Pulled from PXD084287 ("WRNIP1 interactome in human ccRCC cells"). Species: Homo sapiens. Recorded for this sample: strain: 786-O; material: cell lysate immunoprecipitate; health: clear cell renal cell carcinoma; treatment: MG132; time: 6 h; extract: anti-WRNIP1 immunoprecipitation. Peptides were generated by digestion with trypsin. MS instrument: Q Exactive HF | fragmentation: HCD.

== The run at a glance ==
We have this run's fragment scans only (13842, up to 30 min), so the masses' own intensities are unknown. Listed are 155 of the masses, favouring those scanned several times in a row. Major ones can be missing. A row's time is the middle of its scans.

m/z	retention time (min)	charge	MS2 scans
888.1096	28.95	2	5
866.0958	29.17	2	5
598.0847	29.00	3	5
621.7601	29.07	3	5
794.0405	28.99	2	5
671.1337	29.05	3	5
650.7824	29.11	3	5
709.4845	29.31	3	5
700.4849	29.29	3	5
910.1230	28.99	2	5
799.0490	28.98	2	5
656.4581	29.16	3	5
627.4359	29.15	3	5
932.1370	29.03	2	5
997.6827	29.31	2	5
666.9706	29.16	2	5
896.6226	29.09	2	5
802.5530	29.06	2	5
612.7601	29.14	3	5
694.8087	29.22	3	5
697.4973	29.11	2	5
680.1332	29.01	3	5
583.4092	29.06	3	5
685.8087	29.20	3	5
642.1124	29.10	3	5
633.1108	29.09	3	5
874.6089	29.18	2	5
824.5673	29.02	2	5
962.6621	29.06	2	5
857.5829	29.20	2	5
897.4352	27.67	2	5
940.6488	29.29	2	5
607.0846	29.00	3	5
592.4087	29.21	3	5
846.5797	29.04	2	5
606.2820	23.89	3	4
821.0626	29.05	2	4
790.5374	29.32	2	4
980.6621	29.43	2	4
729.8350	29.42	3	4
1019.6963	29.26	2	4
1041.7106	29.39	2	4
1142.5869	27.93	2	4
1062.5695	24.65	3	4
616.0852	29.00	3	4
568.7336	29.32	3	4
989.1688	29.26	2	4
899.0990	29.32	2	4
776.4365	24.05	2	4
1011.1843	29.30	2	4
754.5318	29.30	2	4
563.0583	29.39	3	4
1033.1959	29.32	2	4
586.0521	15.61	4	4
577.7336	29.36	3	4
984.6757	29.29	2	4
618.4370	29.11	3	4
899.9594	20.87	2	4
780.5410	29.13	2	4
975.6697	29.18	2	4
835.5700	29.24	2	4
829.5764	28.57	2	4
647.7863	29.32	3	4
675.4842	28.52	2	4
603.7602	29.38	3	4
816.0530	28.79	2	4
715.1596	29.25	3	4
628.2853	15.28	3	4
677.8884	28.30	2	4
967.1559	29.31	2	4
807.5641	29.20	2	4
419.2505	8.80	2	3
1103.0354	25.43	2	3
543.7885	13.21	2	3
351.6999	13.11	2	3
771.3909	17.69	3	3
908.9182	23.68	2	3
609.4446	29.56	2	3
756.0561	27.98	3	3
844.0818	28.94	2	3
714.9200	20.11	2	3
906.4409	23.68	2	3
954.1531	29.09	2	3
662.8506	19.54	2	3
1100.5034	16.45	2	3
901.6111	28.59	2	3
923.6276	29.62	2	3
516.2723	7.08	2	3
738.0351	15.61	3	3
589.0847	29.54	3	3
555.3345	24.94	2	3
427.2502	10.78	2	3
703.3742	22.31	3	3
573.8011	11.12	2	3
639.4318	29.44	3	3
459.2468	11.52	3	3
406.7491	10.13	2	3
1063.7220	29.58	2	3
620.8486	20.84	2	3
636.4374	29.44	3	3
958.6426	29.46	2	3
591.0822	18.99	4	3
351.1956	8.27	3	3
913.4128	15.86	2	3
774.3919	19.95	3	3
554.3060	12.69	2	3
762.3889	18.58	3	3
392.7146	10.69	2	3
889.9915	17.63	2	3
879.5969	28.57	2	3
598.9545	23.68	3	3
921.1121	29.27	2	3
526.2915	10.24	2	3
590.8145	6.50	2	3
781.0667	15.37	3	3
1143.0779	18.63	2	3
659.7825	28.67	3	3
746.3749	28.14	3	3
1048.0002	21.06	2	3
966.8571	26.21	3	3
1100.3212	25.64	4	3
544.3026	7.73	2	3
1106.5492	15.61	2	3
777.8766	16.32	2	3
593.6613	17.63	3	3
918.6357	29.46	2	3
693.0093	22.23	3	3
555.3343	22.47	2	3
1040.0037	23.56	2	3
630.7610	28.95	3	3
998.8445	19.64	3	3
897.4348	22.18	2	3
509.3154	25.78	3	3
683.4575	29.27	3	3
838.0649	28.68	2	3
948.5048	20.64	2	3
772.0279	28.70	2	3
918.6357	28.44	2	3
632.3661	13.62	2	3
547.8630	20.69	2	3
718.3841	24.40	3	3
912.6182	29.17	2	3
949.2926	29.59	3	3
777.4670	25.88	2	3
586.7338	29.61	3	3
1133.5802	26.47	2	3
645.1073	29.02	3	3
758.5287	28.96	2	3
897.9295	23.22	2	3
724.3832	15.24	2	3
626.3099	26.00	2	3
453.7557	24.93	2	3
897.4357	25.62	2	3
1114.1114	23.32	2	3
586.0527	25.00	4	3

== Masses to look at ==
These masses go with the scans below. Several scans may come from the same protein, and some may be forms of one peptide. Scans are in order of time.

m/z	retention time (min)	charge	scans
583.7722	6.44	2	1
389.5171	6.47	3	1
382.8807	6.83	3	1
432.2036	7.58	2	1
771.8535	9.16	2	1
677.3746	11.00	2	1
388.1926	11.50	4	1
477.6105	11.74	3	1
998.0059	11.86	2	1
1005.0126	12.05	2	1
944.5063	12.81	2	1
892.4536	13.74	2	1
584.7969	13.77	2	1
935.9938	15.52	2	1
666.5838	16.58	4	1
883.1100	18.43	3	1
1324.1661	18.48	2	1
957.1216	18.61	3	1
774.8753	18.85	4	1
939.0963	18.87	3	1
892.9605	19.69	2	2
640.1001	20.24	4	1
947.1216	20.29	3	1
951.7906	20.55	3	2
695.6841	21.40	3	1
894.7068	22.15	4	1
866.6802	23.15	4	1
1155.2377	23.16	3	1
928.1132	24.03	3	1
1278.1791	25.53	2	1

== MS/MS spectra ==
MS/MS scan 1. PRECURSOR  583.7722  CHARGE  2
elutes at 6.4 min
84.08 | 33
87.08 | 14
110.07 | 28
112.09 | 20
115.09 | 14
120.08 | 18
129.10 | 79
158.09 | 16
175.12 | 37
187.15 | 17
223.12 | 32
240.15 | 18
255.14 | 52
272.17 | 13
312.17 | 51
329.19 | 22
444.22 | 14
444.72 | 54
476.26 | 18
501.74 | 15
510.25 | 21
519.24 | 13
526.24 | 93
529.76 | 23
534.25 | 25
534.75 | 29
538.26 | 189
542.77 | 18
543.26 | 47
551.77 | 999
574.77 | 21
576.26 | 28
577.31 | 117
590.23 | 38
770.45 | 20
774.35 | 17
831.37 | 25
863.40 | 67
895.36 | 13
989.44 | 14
Peptide matches:
  M[+15.9949]RGNDTFGPR	firm
What each peak is: immonium F at 120.08; y1-NH3+ at 158.09; y1+ at 175.12; b2-CH4SO+ at 240.15; y2-NH3+ at 255.14; y2+ at 272.17; y3-NH3+ at 312.17; y3+ at 329.19; y4+ at 476.26; y9-NH3++ at 501.74; y9++ at 510.25; b5-CH4SO+ at 526.24; prec-CH4SO++ at 551.77; prec-H2O++ at 574.77; y5+ at 577.31; b5+ at 590.23; b7-CH4SO+ at 774.35; b8-CH4SO+ at 831.37; y8+ at 863.40; b8+ at 895.36

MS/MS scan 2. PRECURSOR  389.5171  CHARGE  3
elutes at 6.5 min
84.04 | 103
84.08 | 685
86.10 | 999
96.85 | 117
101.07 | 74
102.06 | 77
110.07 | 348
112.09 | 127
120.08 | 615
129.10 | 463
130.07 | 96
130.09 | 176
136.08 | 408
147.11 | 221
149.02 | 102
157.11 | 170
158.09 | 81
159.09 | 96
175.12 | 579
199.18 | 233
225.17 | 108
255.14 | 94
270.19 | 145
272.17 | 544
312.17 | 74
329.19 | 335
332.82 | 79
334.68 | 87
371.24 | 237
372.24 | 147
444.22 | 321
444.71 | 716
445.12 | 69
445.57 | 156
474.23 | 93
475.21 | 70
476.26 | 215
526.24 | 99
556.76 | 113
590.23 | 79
The same neutral mass as scan 1, at another charge and at about the same time. Shared peaks include that scan's b5+, y1+, y2+, y3+ and y4+.
Peptide matches:
  M[+15.9949]RGNDTFGPR	firm
What each peak is: immonium R-NH3 at 112.09; immonium F at 120.08; y1-H2O+ at 157.11; y1-NH3+ at 158.09; y1+ at 175.12; y2-NH3+ at 255.14; y2+ at 272.17; y3-NH3+ at 312.17; y3+ at 329.19; b4+ at 475.21; y4+ at 476.26; b5-CH4SO+ at 526.24; b5+ at 590.23

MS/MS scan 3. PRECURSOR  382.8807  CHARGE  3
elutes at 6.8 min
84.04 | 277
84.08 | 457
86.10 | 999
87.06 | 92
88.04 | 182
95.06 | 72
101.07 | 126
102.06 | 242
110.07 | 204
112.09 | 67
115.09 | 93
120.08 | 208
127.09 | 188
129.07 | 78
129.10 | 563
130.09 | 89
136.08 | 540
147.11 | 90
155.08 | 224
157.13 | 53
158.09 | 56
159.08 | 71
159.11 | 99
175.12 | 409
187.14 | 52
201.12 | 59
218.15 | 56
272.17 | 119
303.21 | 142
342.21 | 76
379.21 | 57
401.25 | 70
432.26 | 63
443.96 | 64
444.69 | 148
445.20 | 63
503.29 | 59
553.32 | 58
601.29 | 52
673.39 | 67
Peptide matches:
  [-17.0265]-QAYKEQIKR	firm
What each peak is: a1+ at 84.04; immonium K-NH3 at 84.08; immonium L/I at 86.10; immonium Q at 101.07; immonium E at 102.06; immonium R-NH3 at 112.09; immonium Y at 136.08; a2+ at 155.08; y1-NH3+ at 158.09; y1+ at 175.12; y2+ at 303.21; y6++ at 401.25; y5+ at 673.39

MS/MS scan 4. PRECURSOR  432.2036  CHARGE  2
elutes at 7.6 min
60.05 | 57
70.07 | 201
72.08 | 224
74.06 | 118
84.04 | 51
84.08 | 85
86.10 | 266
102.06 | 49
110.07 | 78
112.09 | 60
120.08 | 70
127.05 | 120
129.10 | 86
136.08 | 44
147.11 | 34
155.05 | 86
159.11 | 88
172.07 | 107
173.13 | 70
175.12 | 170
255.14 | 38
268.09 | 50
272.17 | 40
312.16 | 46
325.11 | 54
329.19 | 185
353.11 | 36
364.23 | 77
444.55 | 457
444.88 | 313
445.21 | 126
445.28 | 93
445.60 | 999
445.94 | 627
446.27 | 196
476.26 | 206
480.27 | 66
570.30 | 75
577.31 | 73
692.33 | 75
Relative to scan 2, this peptide measures about 303.14 Da lighter. Recurring here: that scan's y1+, y2+, y3+ and y4+. Shifted by that mass: scan 2's b4+ to 172.07 (b2+ here).
Peptide matches:
  GNDTFGPR	firm
What each peak is: immonium P at 70.07; immonium T at 74.06; immonium R-NH3 at 112.09; immonium F at 120.08; b2-NH3+ at 155.05; b2+ at 172.07; y1+ at 175.12; y2-NH3+ at 255.14; y2+ at 272.17; y3-NH3+ at 312.16; y3+ at 329.19; y4+ at 476.26; y5+ at 577.31; y6+ at 692.33

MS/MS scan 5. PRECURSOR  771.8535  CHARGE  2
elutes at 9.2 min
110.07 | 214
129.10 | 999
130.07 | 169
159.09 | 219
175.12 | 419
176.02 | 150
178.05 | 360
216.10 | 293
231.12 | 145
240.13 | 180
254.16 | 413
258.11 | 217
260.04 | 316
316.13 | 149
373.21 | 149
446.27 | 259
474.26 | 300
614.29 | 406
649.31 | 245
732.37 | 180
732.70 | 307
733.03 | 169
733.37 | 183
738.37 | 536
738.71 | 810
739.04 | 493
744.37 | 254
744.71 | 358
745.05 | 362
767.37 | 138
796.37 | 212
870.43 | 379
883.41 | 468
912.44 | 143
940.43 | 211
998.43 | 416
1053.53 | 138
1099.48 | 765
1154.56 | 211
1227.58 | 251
Peptide matches:
  WEKTDSFSC[+71.0371]NVR	fair
What each peak is: immonium W at 159.09; y1+ at 175.12; b2+ at 316.13; y10++ at 614.29; y5+ at 649.31; y6+ at 796.37; y7+ at 883.41; y8+ at 998.43; y9+ at 1099.48; y10+ at 1227.58

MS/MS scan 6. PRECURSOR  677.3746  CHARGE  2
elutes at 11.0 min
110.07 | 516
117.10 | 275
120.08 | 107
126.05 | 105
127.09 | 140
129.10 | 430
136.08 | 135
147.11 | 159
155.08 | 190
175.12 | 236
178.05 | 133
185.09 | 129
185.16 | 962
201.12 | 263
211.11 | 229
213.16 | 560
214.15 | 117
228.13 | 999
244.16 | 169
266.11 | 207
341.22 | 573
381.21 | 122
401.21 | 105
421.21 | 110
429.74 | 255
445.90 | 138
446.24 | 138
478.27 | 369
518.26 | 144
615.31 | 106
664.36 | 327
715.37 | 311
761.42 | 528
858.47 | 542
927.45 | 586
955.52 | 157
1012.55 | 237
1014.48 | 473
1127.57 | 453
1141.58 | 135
Peptide matches:
  LVEGPPPPPEPPK	firm
What each peak is: internal-GP-CO at 127.09; y1-H2O+ at 129.10; y1+ at 147.11; internal-GP at 155.08; a2+ at 185.16; b2+ at 213.16; y2+ at 244.16; y3+ at 341.22; y7++ at 381.21; internal-PPPE at 421.21; y8++ at 429.74; y9++ at 478.27; internal-PPPPE at 518.26; internal-PPPPPE at 615.31; y6+ at 664.36; y7+ at 761.42; y8+ at 858.47; y9+ at 955.52; y10+ at 1012.55; y11+ at 1141.58

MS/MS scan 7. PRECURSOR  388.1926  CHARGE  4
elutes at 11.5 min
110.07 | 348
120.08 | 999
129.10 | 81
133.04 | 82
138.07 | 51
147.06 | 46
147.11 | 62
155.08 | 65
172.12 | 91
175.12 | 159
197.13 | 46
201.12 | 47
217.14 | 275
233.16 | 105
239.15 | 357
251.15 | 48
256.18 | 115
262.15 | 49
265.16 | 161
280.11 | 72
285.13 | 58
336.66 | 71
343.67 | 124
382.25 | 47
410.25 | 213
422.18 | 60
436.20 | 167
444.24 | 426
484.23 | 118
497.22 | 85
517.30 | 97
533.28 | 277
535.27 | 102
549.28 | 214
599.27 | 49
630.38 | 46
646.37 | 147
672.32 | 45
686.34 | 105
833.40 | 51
Peptide matches:
  VRPGFC[+57.0215]FHLC[+71.0371]SR	good
What each peak is: immonium H at 110.07; b2-NH3++ at 120.08; immonium C(cam) at 133.04; internal-PG at 155.08; y1+ at 175.12; b2-NH3+ at 239.15; internal-HL at 251.15; b2+ at 256.18; y2+ at 262.15; internal-FH at 285.13; y5++ at 343.67; a4+ at 382.25; b4+ at 410.25; y3+ at 436.20; y11+++ at 484.23; y7++ at 497.22; y4+ at 549.28; y9++ at 599.27; y5+ at 686.34; y6+ at 833.40

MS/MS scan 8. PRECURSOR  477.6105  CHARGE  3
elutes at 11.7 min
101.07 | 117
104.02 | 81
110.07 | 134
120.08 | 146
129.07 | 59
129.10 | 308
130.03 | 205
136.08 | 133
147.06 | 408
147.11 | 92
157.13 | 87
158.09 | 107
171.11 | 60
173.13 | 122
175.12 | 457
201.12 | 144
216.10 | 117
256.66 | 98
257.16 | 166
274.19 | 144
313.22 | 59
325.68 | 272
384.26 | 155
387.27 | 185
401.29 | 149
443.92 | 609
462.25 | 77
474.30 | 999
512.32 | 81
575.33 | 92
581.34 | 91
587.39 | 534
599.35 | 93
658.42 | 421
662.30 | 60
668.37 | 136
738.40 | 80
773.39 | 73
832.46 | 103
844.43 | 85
Peptide matches:
  KLAAQSC[+71.0371]ALSLVR	good
What each peak is: immonium Q at 101.07; y1-NH3+ at 158.09; internal-LS-CO at 173.13; y1+ at 175.12; internal-LS at 201.12; internal-QS at 216.10; b5++ at 256.66; y2-NH3+ at 257.16; y2+ at 274.19; b3+ at 313.22; b4+ at 384.26; y3+ at 387.27; y4+ at 474.30; b5+ at 512.32; b6-H2O+ at 581.34; y5+ at 587.39; b6+ at 599.35; y6+ at 658.42; b7+ at 773.39; y7+ at 832.46; b8+ at 844.43

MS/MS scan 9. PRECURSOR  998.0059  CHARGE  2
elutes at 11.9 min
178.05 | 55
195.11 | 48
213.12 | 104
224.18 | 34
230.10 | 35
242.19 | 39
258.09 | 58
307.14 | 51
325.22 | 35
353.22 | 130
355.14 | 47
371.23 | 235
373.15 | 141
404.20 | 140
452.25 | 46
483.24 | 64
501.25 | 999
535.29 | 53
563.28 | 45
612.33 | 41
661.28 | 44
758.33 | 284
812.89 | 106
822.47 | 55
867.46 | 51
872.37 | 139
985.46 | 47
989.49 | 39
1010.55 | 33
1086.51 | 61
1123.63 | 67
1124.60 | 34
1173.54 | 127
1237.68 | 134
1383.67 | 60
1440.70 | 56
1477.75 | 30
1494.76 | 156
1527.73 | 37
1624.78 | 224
Peptide matches:
  KLEPSGPISTINPC[+57.0215]PPC[+57.0215]K	firm
What each peak is: internal-PP at 195.11; b2-H2O+ at 224.18; internal-PC[+57.0215]-CO at 230.10; b2+ at 242.19; internal-PC[+57.0215] at 258.09; y2+ at 307.14; b3-H2O+ at 353.22; internal-PC[+57.0215]P at 355.14; b3+ at 371.23; y3+ at 404.20; internal-PSGPI at 452.25; y4-H2O+ at 483.24; y4+ at 501.25; b6+ at 612.33; y5+ at 661.28; y6+ at 758.33; y15++ at 812.89; b8+ at 822.47; y7+ at 872.37; y8+ at 985.46; prec-NH3++ at 989.49; b10+ at 1010.55; y9+ at 1086.51; b11+ at 1123.63; y10+ at 1173.54; b12+ at 1237.68; y12+ at 1383.67; y13+ at 1440.70; b14-NH3+ at 1477.75; b14+ at 1494.76; y14+ at 1527.73; y15+ at 1624.78

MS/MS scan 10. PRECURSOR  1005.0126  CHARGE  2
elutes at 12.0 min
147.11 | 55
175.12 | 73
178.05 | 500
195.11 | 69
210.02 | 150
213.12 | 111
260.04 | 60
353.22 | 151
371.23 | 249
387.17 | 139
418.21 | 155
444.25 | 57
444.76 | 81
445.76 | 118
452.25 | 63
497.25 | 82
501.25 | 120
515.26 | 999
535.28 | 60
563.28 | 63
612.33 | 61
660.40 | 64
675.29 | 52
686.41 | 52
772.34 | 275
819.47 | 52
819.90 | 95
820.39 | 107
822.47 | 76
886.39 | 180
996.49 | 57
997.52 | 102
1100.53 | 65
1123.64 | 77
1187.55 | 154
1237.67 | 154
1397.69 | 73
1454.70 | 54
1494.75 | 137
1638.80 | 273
Compared with scan 9, the neutral mass is about 14.01 Da heavier. The peaks in common include that scan's b3+, b6+, b8+, b11+, b12+ and b14+. Shifted by that mass: that scan's y3+ to 418.21, y4+ to 515.26, y5+ to 675.29, y6+ to 772.34, y7+ to 886.39.
Peptide matches:
  KLEPSGPISTINPC[+57.0215]PPC[+71.0371]K	fair
What each peak is: y1+ at 147.11; internal-PP at 195.11; b3-H2O+ at 353.22; b3+ at 371.23; y3+ at 418.21; internal-PSGPI at 452.25; y4-H2O+ at 497.25; y4+ at 515.26; b6+ at 612.33; y5+ at 675.29; y6+ at 772.34; y15++ at 819.90; b8+ at 822.47; y7+ at 886.39; prec-NH3++ at 996.49; y9+ at 1100.53; b11+ at 1123.64; y10+ at 1187.55; b12+ at 1237.67; y12+ at 1397.69; y13+ at 1454.70; b14+ at 1494.75; y15+ at 1638.80

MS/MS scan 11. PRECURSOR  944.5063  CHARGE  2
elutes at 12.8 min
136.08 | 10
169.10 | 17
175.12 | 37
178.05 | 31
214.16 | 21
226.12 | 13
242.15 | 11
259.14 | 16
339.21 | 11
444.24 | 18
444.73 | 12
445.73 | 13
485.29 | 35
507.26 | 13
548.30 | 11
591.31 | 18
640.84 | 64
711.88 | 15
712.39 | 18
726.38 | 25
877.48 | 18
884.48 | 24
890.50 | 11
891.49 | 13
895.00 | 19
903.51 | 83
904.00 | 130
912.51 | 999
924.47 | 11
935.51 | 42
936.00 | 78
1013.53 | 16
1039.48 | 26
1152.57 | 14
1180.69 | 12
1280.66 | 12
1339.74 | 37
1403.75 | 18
Peptide matches:
  QISRPSAAGINLM[+15.9949]IGSTR	tentative
What each peak is: y1+ at 175.12; a2+ at 214.16; b2+ at 242.15; y2-NH3+ at 259.14; b4+ at 485.29; b11++ at 548.30; b14-NH3++ at 726.38; prec-CH4SO++ at 912.51; prec-H2O++ at 935.51; prec-NH3++ at 936.00; y14-CH4SO+ at 1339.74; y14+ at 1403.75

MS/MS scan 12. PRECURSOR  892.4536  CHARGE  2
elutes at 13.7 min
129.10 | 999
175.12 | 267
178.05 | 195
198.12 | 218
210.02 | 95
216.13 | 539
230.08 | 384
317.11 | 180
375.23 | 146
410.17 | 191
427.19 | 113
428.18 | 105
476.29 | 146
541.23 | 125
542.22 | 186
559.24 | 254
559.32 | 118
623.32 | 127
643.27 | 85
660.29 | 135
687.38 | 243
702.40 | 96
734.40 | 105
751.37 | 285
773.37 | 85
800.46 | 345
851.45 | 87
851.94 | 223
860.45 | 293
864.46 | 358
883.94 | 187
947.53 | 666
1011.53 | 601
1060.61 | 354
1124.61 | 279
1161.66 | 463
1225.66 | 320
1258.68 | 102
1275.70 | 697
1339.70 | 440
Peptide matches: no reliable match

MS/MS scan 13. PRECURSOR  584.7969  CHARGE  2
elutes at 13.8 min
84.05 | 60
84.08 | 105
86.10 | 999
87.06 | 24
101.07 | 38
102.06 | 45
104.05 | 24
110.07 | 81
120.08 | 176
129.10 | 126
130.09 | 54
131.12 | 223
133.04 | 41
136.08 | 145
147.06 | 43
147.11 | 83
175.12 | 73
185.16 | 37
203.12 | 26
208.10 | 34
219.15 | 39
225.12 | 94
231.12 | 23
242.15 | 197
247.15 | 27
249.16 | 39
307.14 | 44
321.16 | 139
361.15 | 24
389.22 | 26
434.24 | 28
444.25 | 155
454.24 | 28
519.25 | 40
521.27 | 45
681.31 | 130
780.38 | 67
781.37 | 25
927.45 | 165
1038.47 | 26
Peptide matches:
  IQFVC[+57.0215]SLC[+71.0371]K	good
What each peak is: immonium Q-NH3 at 84.05; immonium K-NH3 at 84.08; immonium L/I at 86.10; immonium Q at 101.07; immonium F at 120.08; y1-H2O+ at 129.10; y1-NH3+ at 130.09; immonium C(cam) at 133.04; y1+ at 147.11; internal-FV-CO at 219.15; b2-NH3+ at 225.12; b2+ at 242.15; internal-FV at 247.15; y2+ at 321.16; internal-C[+57.0215]SL at 361.15; b3+ at 389.22; y3+ at 434.24; y8-H2O++ at 519.25; y4+ at 521.27; y5+ at 681.31; y6+ at 780.38; y7+ at 927.45; y8-NH3+ at 1038.47

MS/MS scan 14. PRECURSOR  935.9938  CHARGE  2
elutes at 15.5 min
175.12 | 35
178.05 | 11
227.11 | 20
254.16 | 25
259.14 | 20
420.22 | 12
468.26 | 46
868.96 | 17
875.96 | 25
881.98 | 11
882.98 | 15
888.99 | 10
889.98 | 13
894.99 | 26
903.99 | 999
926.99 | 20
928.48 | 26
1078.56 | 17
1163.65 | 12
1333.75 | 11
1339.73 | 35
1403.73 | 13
Peptide matches:
  [-17.0265]-QISRPSAAGINLM[+15.9949]IGSTR	tentative
What each peak is: y1+ at 175.12; y2-NH3+ at 259.14; y4+ at 420.22; b4+ at 468.26; prec-CH4SO++ at 903.99; prec-H2O++ at 926.99; b11+ at 1078.56; y14-CH4SO+ at 1339.73; y14+ at 1403.73

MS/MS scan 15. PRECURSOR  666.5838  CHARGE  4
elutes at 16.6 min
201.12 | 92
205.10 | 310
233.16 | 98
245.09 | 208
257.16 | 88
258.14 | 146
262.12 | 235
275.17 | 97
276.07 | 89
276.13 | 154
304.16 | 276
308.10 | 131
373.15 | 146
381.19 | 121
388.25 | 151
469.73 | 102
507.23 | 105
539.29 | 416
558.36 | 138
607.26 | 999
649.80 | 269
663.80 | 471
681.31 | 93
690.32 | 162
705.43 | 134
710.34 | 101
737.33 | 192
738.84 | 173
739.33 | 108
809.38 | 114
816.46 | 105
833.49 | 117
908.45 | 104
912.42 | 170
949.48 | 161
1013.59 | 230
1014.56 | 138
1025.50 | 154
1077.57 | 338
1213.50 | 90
Peptide matches:
  KVEAAHC[+57.0215]AAC[+57.0215]DLFIPM[+15.9949]QFGIIQK	good
What each peak is: internal-FG at 205.10; internal-PM[+15.9949] at 245.09; y2-H2O+ at 257.16; y2-NH3+ at 258.14; y2+ at 275.17; internal-C[+57.0215]D at 276.07; internal-QF at 276.13; internal-PM[+15.9949]Q at 373.15; y3+ at 388.25; b9++ at 469.73; y9++ at 539.29; y5+ at 558.36; b11++ at 607.26; b12++ at 663.80; internal-PM[+15.9949]QFGI at 690.32; y6+ at 705.43; b13++ at 737.33; y7-NH3+ at 816.46; y7+ at 833.49; y9+ at 1077.57; b11+ at 1213.50

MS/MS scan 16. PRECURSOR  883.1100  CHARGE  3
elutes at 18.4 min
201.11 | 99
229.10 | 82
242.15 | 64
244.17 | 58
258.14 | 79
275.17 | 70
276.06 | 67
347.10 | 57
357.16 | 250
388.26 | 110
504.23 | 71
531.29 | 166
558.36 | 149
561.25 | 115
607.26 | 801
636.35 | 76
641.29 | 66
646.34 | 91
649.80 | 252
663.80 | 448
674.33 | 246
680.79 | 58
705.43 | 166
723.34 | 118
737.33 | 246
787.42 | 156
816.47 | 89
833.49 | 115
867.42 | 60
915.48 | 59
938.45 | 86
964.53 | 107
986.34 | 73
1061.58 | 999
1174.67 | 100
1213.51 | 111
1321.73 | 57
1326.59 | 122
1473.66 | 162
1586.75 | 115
Against scan 15, this peptide measures about 16.00 Da lighter. Shared peaks include that scan's b11++, b12++, b13++, y2+, y3+, y5+, y6+ and y7+. Shifted by that mass, divided by the ion's charge: that scan's y9+ to 1061.58, y9++ to 531.29.
Peptide matches:
  KVEAAHC[+57.0215]AAC[+57.0215]DLFIPMQFGIIQK	firm
What each peak is: internal-PM-CO at 201.11; internal-PM at 229.10; internal-IQ at 242.15; y2-NH3+ at 258.14; y2+ at 275.17; internal-C[+57.0215]D at 276.06; internal-AC[+57.0215]D at 347.10; internal-PMQ at 357.16; y3+ at 388.26; internal-PMQF at 504.23; y9++ at 531.29; y5+ at 558.36; internal-PMQFG at 561.25; b11++ at 607.26; b6+ at 636.35; b12++ at 663.80; internal-PMQFGI at 674.33; y6+ at 705.43; b13++ at 737.33; y7-NH3+ at 816.47; y7+ at 833.49; b8+ at 867.42; b9+ at 938.45; y8+ at 964.53; y9+ at 1061.58; y10+ at 1174.67; b11+ at 1213.51; y11+ at 1321.73; b12+ at 1326.59; b13+ at 1473.66; b14+ at 1586.75

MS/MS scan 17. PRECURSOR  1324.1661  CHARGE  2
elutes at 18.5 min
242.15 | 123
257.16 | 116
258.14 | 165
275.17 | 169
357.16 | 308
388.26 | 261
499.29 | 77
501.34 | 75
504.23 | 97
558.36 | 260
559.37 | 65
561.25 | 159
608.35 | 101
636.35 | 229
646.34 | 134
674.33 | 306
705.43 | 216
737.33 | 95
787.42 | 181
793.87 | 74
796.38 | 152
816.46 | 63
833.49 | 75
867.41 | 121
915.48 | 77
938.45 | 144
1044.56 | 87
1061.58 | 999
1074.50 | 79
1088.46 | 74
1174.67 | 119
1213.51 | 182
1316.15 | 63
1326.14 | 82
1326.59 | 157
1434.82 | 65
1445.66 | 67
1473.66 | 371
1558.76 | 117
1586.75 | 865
The same neutral mass as scan 16, in a different charge state and at about the same time. The peaks in common include that scan's b14+, y2+, y3+, y5+, y6+, y7+, y9+ and y10+.
Peptide matches:
  KVEAAHC[+57.0215]AAC[+57.0215]DLFIPMQFGIIQK	firm
What each peak is: internal-IQ at 242.15; y2-H2O+ at 257.16; y2-NH3+ at 258.14; y2+ at 275.17; internal-PMQ at 357.16; y3+ at 388.26; b5+ at 499.29; y4+ at 501.34; internal-PMQF at 504.23; y5+ at 558.36; internal-PMQFG at 561.25; a6+ at 608.35; b6+ at 636.35; internal-PMQFGI at 674.33; y6+ at 705.43; b13++ at 737.33; b14++ at 793.87; b7+ at 796.38; y7-NH3+ at 816.46; y7+ at 833.49; b8+ at 867.41; b9+ at 938.45; y9-NH3+ at 1044.56; y9+ at 1061.58; y10+ at 1174.67; b11+ at 1213.51; b12+ at 1326.59; y12+ at 1434.82; a13+ at 1445.66; b13+ at 1473.66; a14+ at 1558.76; b14+ at 1586.75

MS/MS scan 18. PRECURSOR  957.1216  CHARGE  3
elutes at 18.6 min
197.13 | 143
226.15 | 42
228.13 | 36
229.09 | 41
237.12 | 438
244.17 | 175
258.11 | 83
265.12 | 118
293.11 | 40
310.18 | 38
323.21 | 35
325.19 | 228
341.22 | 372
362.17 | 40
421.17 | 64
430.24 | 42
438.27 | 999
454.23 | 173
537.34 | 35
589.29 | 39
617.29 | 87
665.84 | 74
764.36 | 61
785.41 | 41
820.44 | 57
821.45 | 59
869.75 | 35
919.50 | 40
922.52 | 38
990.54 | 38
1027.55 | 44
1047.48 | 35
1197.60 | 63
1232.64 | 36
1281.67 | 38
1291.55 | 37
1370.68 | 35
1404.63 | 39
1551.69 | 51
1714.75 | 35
Peptide matches:
  TYPVQEYFLEDC[+71.0371]IQM[+15.9949]THFVPPPK	speculative
What each peak is: internal-PV at 197.13; y2-H2O+ at 226.15; internal-VQ at 228.13; a2+ at 237.12; y2+ at 244.17; internal-QE at 258.11; b2+ at 265.12; internal-EY at 293.11; y3-H2O+ at 323.21; internal-PVQ at 325.19; y3+ at 341.22; b3+ at 362.17; internal-QEY at 421.17; y4+ at 438.27; internal-PVQE at 454.23; y5+ at 537.34; b5+ at 589.29; internal-PVQEY at 617.29; internal-PVQEYF at 764.36; y7+ at 821.45; y8+ at 922.52; y10+ at 1197.60

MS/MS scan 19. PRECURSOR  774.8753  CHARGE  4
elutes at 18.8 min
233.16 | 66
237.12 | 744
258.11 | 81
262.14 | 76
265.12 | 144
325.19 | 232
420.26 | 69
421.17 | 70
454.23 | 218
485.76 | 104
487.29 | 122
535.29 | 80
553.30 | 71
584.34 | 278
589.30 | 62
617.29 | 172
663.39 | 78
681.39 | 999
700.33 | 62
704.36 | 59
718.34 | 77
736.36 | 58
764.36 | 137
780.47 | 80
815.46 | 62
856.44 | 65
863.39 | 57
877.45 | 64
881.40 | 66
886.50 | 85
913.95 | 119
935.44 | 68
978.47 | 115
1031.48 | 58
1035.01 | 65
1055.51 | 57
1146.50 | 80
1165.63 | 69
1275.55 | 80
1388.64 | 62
Peptide matches: not identified

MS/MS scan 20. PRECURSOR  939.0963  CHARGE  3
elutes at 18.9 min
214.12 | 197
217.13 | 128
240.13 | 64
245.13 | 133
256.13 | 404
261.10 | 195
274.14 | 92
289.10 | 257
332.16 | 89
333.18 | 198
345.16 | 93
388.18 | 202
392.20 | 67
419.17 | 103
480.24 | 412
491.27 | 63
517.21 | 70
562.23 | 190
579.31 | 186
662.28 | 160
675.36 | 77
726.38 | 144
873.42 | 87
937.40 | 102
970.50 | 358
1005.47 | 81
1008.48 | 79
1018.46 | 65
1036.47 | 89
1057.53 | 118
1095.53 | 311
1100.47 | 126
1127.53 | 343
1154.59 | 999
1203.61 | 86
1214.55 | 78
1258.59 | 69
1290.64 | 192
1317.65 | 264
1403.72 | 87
Peptide matches:
  SSVNC[+71.0371]PFSSQDM[+15.9949]KYPSPFFVFGEK	good
What each peak is: internal-VN at 214.12; internal-PF-CO at 217.13; internal-PF at 245.13; b3-H2O+ at 256.13; internal-NC[+71.0371]-CO at 261.10; b3+ at 274.14; internal-NC[+71.0371] at 289.10; internal-PFS at 332.16; y3+ at 333.18; b4+ at 388.18; internal-PFF at 392.20; internal-C[+71.0371]PF at 419.17; y4+ at 480.24; internal-PFFV at 491.27; b5+ at 562.23; y5+ at 579.31; internal-PFSSQD at 662.28; y6+ at 726.38; y8+ at 970.50; y17++ at 1005.47; y9+ at 1057.53; y19-CH4SO++ at 1095.53; y19++ at 1127.53; y10+ at 1154.59; y20++ at 1214.55; y11+ at 1317.65

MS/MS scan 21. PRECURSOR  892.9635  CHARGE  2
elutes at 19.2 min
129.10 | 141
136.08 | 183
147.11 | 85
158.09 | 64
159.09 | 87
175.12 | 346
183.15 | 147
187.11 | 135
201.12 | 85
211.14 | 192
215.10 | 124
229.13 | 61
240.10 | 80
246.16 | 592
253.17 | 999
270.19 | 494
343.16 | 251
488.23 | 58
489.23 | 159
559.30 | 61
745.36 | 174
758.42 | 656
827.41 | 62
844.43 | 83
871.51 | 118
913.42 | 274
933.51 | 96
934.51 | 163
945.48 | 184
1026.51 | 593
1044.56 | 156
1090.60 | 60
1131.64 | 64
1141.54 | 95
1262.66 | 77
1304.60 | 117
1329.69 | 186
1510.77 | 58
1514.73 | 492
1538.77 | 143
Peptide matches: none found

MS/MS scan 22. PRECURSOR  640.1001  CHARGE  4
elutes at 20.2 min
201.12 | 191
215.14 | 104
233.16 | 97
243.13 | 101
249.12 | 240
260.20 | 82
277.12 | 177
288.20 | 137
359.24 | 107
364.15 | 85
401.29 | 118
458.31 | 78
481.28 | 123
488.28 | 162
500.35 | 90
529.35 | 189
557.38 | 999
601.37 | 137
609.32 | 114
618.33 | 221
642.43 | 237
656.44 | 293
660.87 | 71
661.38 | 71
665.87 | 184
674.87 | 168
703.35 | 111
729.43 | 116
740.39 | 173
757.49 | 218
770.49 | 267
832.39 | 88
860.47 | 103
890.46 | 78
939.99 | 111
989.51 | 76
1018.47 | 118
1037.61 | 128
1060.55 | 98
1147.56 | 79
Peptide matches:
  FESILPRPHASIMFC[+71.0371]TVGVLLR	fair
What each peak is: internal-SI at 201.12; a2+ at 249.12; b2+ at 277.12; y2+ at 288.20; b3+ at 364.15; y3+ at 401.29; y4+ at 500.35; y5+ at 557.38; b11-H2O++ at 609.32; b11++ at 618.33; y6+ at 656.44; b12-H2O++ at 665.87; b12++ at 674.87; b13++ at 740.39; y7+ at 757.49; b9-NH3+ at 1060.55

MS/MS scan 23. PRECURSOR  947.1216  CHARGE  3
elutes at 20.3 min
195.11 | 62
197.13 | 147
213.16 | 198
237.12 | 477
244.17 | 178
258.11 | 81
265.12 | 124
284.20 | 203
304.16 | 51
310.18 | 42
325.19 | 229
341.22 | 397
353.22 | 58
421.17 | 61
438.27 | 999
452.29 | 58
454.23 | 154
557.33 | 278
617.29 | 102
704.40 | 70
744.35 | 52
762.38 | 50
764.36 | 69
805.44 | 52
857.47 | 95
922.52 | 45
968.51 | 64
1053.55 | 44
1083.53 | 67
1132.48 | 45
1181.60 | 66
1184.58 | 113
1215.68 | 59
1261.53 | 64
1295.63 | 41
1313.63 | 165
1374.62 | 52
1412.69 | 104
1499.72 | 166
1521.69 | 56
Peptide matches:
  TYPVQEYFLEDC[+57.0215]IQMTHFVPPPK	good
What each peak is: internal-PP at 195.11; internal-PV at 197.13; a2+ at 237.12; y2+ at 244.17; internal-QE at 258.11; b2+ at 265.12; internal-PVQ at 325.19; y3+ at 341.22; internal-QEY at 421.17; y4+ at 438.27; internal-PVQE at 454.23; internal-PVQEY at 617.29; internal-PVQEYF at 764.36; y8+ at 922.52; y9+ at 1053.55; y10+ at 1181.60

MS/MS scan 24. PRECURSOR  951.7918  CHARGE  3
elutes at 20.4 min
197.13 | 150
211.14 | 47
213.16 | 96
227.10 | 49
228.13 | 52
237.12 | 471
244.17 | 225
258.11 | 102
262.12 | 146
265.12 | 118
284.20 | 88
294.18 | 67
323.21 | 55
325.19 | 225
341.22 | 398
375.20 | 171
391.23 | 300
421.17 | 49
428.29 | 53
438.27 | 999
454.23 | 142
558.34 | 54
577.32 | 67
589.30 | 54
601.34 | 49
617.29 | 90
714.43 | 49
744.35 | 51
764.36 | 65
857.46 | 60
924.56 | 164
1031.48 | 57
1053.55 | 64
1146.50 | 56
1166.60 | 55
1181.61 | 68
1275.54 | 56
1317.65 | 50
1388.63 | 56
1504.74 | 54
Peptide matches: no reliable match

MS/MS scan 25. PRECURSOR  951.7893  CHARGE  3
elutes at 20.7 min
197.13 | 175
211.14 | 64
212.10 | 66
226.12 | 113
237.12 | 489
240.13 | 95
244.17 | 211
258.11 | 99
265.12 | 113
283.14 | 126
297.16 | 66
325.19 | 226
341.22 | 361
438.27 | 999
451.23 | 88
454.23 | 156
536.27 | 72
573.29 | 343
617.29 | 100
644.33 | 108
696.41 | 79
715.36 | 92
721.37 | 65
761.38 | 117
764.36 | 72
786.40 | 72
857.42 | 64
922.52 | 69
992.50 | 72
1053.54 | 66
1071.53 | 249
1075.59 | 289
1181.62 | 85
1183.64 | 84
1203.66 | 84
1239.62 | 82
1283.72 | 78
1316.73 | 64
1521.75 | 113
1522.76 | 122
Peptide matches: unknown

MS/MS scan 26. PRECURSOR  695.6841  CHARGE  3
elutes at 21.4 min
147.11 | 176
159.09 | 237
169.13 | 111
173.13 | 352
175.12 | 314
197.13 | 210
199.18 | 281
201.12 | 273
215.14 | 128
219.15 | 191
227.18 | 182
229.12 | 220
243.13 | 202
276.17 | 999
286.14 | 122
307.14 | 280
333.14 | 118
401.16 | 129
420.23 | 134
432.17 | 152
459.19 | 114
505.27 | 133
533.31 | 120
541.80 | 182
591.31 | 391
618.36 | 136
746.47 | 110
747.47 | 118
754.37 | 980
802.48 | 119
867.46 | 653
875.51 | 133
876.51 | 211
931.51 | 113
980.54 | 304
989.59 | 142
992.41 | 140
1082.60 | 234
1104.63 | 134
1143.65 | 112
Peptide matches:
  C[+71.0371]WAATTTEGLLIYSLDTR	speculative
What each peak is: immonium W at 159.09; internal-SL-CO at 173.13; y1+ at 175.12; internal-LL-CO at 199.18; internal-SL at 201.12; internal-LL at 227.18; internal-LD at 229.12; y2+ at 276.17; a2+ at 333.14; b3+ at 432.17; y5+ at 591.31; y6+ at 754.37; y7+ at 867.46; y8+ at 980.54; b9+ at 992.41

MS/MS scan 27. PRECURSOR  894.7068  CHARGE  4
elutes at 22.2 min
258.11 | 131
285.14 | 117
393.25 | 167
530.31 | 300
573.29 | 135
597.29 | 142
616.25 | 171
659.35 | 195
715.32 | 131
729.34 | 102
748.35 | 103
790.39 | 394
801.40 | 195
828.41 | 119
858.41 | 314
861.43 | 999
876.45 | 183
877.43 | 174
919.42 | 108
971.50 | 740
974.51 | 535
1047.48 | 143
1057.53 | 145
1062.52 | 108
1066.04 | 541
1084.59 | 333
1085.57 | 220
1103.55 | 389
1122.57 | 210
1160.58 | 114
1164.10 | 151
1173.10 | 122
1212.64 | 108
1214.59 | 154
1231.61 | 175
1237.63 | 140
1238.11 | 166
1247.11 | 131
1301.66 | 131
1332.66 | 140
Peptide matches:
  KTVEDLDGLIQQIYRDQDLTQEIAMEHFVK	firm
What each peak is: internal-QE at 258.11; internal-HF at 285.14; y3+ at 393.25; y4+ at 530.31; b5+ at 573.29; y5+ at 659.35; y6+ at 790.39; b7+ at 801.40; b8+ at 858.41; y7+ at 861.43; b9+ at 971.50; y8+ at 974.51; b18-NH3++ at 1057.53; b18++ at 1066.04; b10+ at 1084.59; y9+ at 1103.55; b19++ at 1122.57; b20-H2O++ at 1164.10; b20++ at 1173.10; b11+ at 1212.64; y10-NH3+ at 1214.59; y10+ at 1231.61; b22++ at 1301.66; y11+ at 1332.66

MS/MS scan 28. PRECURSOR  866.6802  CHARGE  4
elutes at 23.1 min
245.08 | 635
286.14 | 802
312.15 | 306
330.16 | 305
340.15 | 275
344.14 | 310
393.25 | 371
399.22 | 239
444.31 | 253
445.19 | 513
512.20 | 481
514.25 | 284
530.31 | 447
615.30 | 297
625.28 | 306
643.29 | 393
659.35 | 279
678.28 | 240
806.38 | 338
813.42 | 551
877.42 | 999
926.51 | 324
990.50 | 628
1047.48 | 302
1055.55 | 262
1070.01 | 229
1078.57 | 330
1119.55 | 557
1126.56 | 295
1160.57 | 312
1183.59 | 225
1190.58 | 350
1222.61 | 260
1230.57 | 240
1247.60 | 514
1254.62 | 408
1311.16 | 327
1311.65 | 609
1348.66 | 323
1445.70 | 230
Compared with scan 27, this peptide measures about 112.11 Da lighter. Shared peaks include that scan's y3+, y4+ and y5+.
Peptide matches:
  TVEDLDGLIQQIYRDQDLTQEIAM[+15.9949]EHFVK	firm
What each peak is: internal-ED at 245.08; internal-LDG at 286.14; b3-H2O+ at 312.15; b3+ at 330.16; internal-VED at 344.14; y3+ at 393.25; internal-LDGL at 399.22; b4+ at 445.19; y4+ at 530.31; y10-H2O++ at 615.30; y5+ at 659.35; y6+ at 806.38; y7-CH4SO+ at 813.42; y7+ at 877.42; y8-CH4SO+ at 926.51; y8+ at 990.50; y9-CH4SO+ at 1055.55; y17++ at 1070.01; y9+ at 1119.55; y18++ at 1126.56; y19++ at 1190.58; y20-CH4SO++ at 1222.61; y10-NH3+ at 1230.57; y10+ at 1247.60; y20++ at 1254.62; y21++ at 1311.16; y11+ at 1348.66

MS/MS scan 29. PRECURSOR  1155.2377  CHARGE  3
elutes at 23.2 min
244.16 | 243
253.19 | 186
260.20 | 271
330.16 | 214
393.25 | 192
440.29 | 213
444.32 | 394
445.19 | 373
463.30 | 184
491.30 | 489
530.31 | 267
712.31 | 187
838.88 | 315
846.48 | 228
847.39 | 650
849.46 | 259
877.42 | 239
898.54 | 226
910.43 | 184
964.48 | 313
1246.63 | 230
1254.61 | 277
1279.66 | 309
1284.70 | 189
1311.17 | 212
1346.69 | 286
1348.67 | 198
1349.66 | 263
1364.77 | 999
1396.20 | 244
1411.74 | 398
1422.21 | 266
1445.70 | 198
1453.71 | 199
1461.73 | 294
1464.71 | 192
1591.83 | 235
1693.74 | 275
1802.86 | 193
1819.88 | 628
Same neutral mass as scan 28, in a different charge state and at about the same time. Recurring here: scan 28's b3+, b4+, y3+, y4+, y7+, y11+, y20++ and y21++.
Peptide matches:
  TVEDLDGLIQQIYRDQDLTQEIAM[+15.9949]EHFVK	good
What each peak is: b3+ at 330.16; y3+ at 393.25; b4+ at 445.19; y4+ at 530.31; b7-H2O+ at 712.31; y7+ at 877.42; y15++ at 910.43; y20++ at 1254.61; y21++ at 1311.17; y11+ at 1348.67; y23++ at 1396.20; y24++ at 1453.71; y12+ at 1461.73; y15+ at 1819.88

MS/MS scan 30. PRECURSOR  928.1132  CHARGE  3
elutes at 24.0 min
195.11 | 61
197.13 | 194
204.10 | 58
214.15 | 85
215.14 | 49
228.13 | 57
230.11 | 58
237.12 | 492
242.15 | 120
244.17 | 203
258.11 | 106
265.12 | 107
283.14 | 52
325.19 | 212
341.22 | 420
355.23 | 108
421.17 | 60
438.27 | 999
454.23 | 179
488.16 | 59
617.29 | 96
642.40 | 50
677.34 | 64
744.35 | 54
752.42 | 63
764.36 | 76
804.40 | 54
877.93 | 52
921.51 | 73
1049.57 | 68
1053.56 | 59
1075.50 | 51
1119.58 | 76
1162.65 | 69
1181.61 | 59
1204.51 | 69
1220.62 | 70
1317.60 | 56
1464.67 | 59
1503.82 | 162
Compared with scan 23, this peptide measures about 57.03 Da lighter. Shared peaks include scan 23's b2+, y2+, y3+, y4+, y9+ and y10+.
Peptide matches:
  TYPVQEYFLEDCIQMTHFVPPPK	good
What each peak is: internal-PP at 195.11; internal-PV at 197.13; internal-IQ-CO at 214.15; internal-VQ at 228.13; internal-QE-CO at 230.11; a2+ at 237.12; internal-IQ at 242.15; y2+ at 244.17; internal-QE at 258.11; b2+ at 265.12; internal-PVQ at 325.19; y3+ at 341.22; internal-QEY at 421.17; y4+ at 438.27; internal-PVQE at 454.23; internal-PVQEY at 617.29; internal-PVQEYF at 764.36; y15++ at 877.93; y9+ at 1053.56; y10+ at 1181.61

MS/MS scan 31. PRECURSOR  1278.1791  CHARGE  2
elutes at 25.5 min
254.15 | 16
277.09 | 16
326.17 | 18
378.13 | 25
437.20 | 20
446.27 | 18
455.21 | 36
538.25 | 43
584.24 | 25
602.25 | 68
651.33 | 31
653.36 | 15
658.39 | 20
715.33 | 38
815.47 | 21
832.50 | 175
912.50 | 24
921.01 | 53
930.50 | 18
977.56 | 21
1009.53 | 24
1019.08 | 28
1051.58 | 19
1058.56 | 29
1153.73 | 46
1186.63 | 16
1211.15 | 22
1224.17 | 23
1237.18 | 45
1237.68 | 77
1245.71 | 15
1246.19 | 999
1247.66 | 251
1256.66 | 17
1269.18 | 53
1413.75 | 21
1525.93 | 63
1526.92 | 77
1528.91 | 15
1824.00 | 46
Peptide matches:
  [-17.0265]-QLTEM[+15.9949]LPSILNQLGADSLTSLRR	tentative
What each peak is: b3+ at 326.17; internal-TEM[+15.9949] at 378.13; b4-H2O+ at 437.20; b4+ at 455.21; b5-CH4SO+ at 538.25; b5-H2O+ at 584.24; b5+ at 602.25; b6-CH4SO+ at 651.33; internal-PSILNQ at 653.36; b6+ at 715.33; y7-NH3+ at 815.47; y7+ at 832.50; y17-NH3++ at 912.50; y17++ at 921.01; y8-NH3+ at 930.50; y18++ at 977.56; y10-NH3+ at 1058.56; prec-CH4SO++ at 1246.19; y13-NH3+ at 1413.75; y17-NH3+ at 1824.00

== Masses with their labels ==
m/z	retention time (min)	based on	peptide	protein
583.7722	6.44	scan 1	M[+15.9949]RGNDTFGPR	AKAP8L
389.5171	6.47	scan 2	M[+15.9949]RGNDTFGPR	AKAP8L
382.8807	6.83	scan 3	[-17.0265]-QAYKEQIKR	ZNF326
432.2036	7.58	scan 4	GNDTFGPR	AKAP8L
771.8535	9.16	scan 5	WEKTDSFSC[+71.0371]NVR (uncertain)	-
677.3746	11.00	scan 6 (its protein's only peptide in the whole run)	LVEGPPPPPEPPK	MRPL22 (rests on one peptide)
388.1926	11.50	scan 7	VRPGFC[+57.0215]FHLC[+71.0371]SR	DHX9
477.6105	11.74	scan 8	KLAAQSC[+71.0371]ALSLVR	DHX9
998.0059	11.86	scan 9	KLEPSGPISTINPC[+57.0215]PPC[+57.0215]K	-
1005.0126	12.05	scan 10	KLEPSGPISTINPC[+57.0215]PPC[+71.0371]K (uncertain)	-
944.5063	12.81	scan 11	QISRPSAAGINLM[+15.9949]IGSTR (uncertain)	DHX9, if the peptide is right
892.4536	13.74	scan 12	unlabelled	-
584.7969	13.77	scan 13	IQFVC[+57.0215]SLC[+71.0371]K	AKAP8L
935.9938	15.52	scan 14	[-17.0265]-QISRPSAAGINLM[+15.9949]IGSTR (uncertain)	DHX9, if the peptide is right
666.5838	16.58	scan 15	KVEAAHC[+57.0215]AAC[+57.0215]DLFIPM[+15.9949]QFGIIQK	AKAP8L
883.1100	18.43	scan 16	KVEAAHC[+57.0215]AAC[+57.0215]DLFIPMQFGIIQK	AKAP8L
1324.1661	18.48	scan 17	KVEAAHC[+57.0215]AAC[+57.0215]DLFIPMQFGIIQK	AKAP8L
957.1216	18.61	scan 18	TYPVQEYFLEDC[+71.0371]IQM[+15.9949]THFVPPPK (only a guess)	DHX9, if the peptide is right
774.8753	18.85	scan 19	unlabelled	-
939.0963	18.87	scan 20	SSVNC[+71.0371]PFSSQDM[+15.9949]KYPSPFFVFGEK	DHX9
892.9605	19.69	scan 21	unlabelled	-
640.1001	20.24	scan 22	FESILPRPHASIMFC[+71.0371]TVGVLLR (uncertain)	DHX9, if the peptide is right
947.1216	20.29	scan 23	TYPVQEYFLEDC[+57.0215]IQMTHFVPPPK	DHX9
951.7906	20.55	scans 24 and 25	unlabelled	-
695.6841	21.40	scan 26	C[+71.0371]WAATTTEGLLIYSLDTR (only a guess)	PWP2, if the peptide is right
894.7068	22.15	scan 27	KTVEDLDGLIQQIYRDQDLTQEIAMEHFVK	AKAP8L
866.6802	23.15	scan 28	TVEDLDGLIQQIYRDQDLTQEIAM[+15.9949]EHFVK	AKAP8L
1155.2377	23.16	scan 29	TVEDLDGLIQQIYRDQDLTQEIAM[+15.9949]EHFVK	AKAP8L
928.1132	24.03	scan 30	TYPVQEYFLEDCIQMTHFVPPPK	DHX9
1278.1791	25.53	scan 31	[-17.0265]-QLTEM[+15.9949]LPSILNQLGADSLTSLRR (uncertain)	BTF3, if the peptide is right

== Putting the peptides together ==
- Scans 1, 2, 4, 13, 15, 16, 17, 27, 28 and 29: 6 peptides of A-kinase anchor protein 8-like (AKAP8L, Q9ULX6). These scans cover residues 170-179, 387-395 and 448-500 of its 646 residues.
- Scans 7, 8, 20, 23 and 30: 4 peptides of ATP-dependent RNA helicase A (DHX9, Q08211). These scans cover residues 236-248, 567-589, 768-779 and 1025-1048 of its 1270 residues. Scans 11, 14, 18 and 22 may belong here too.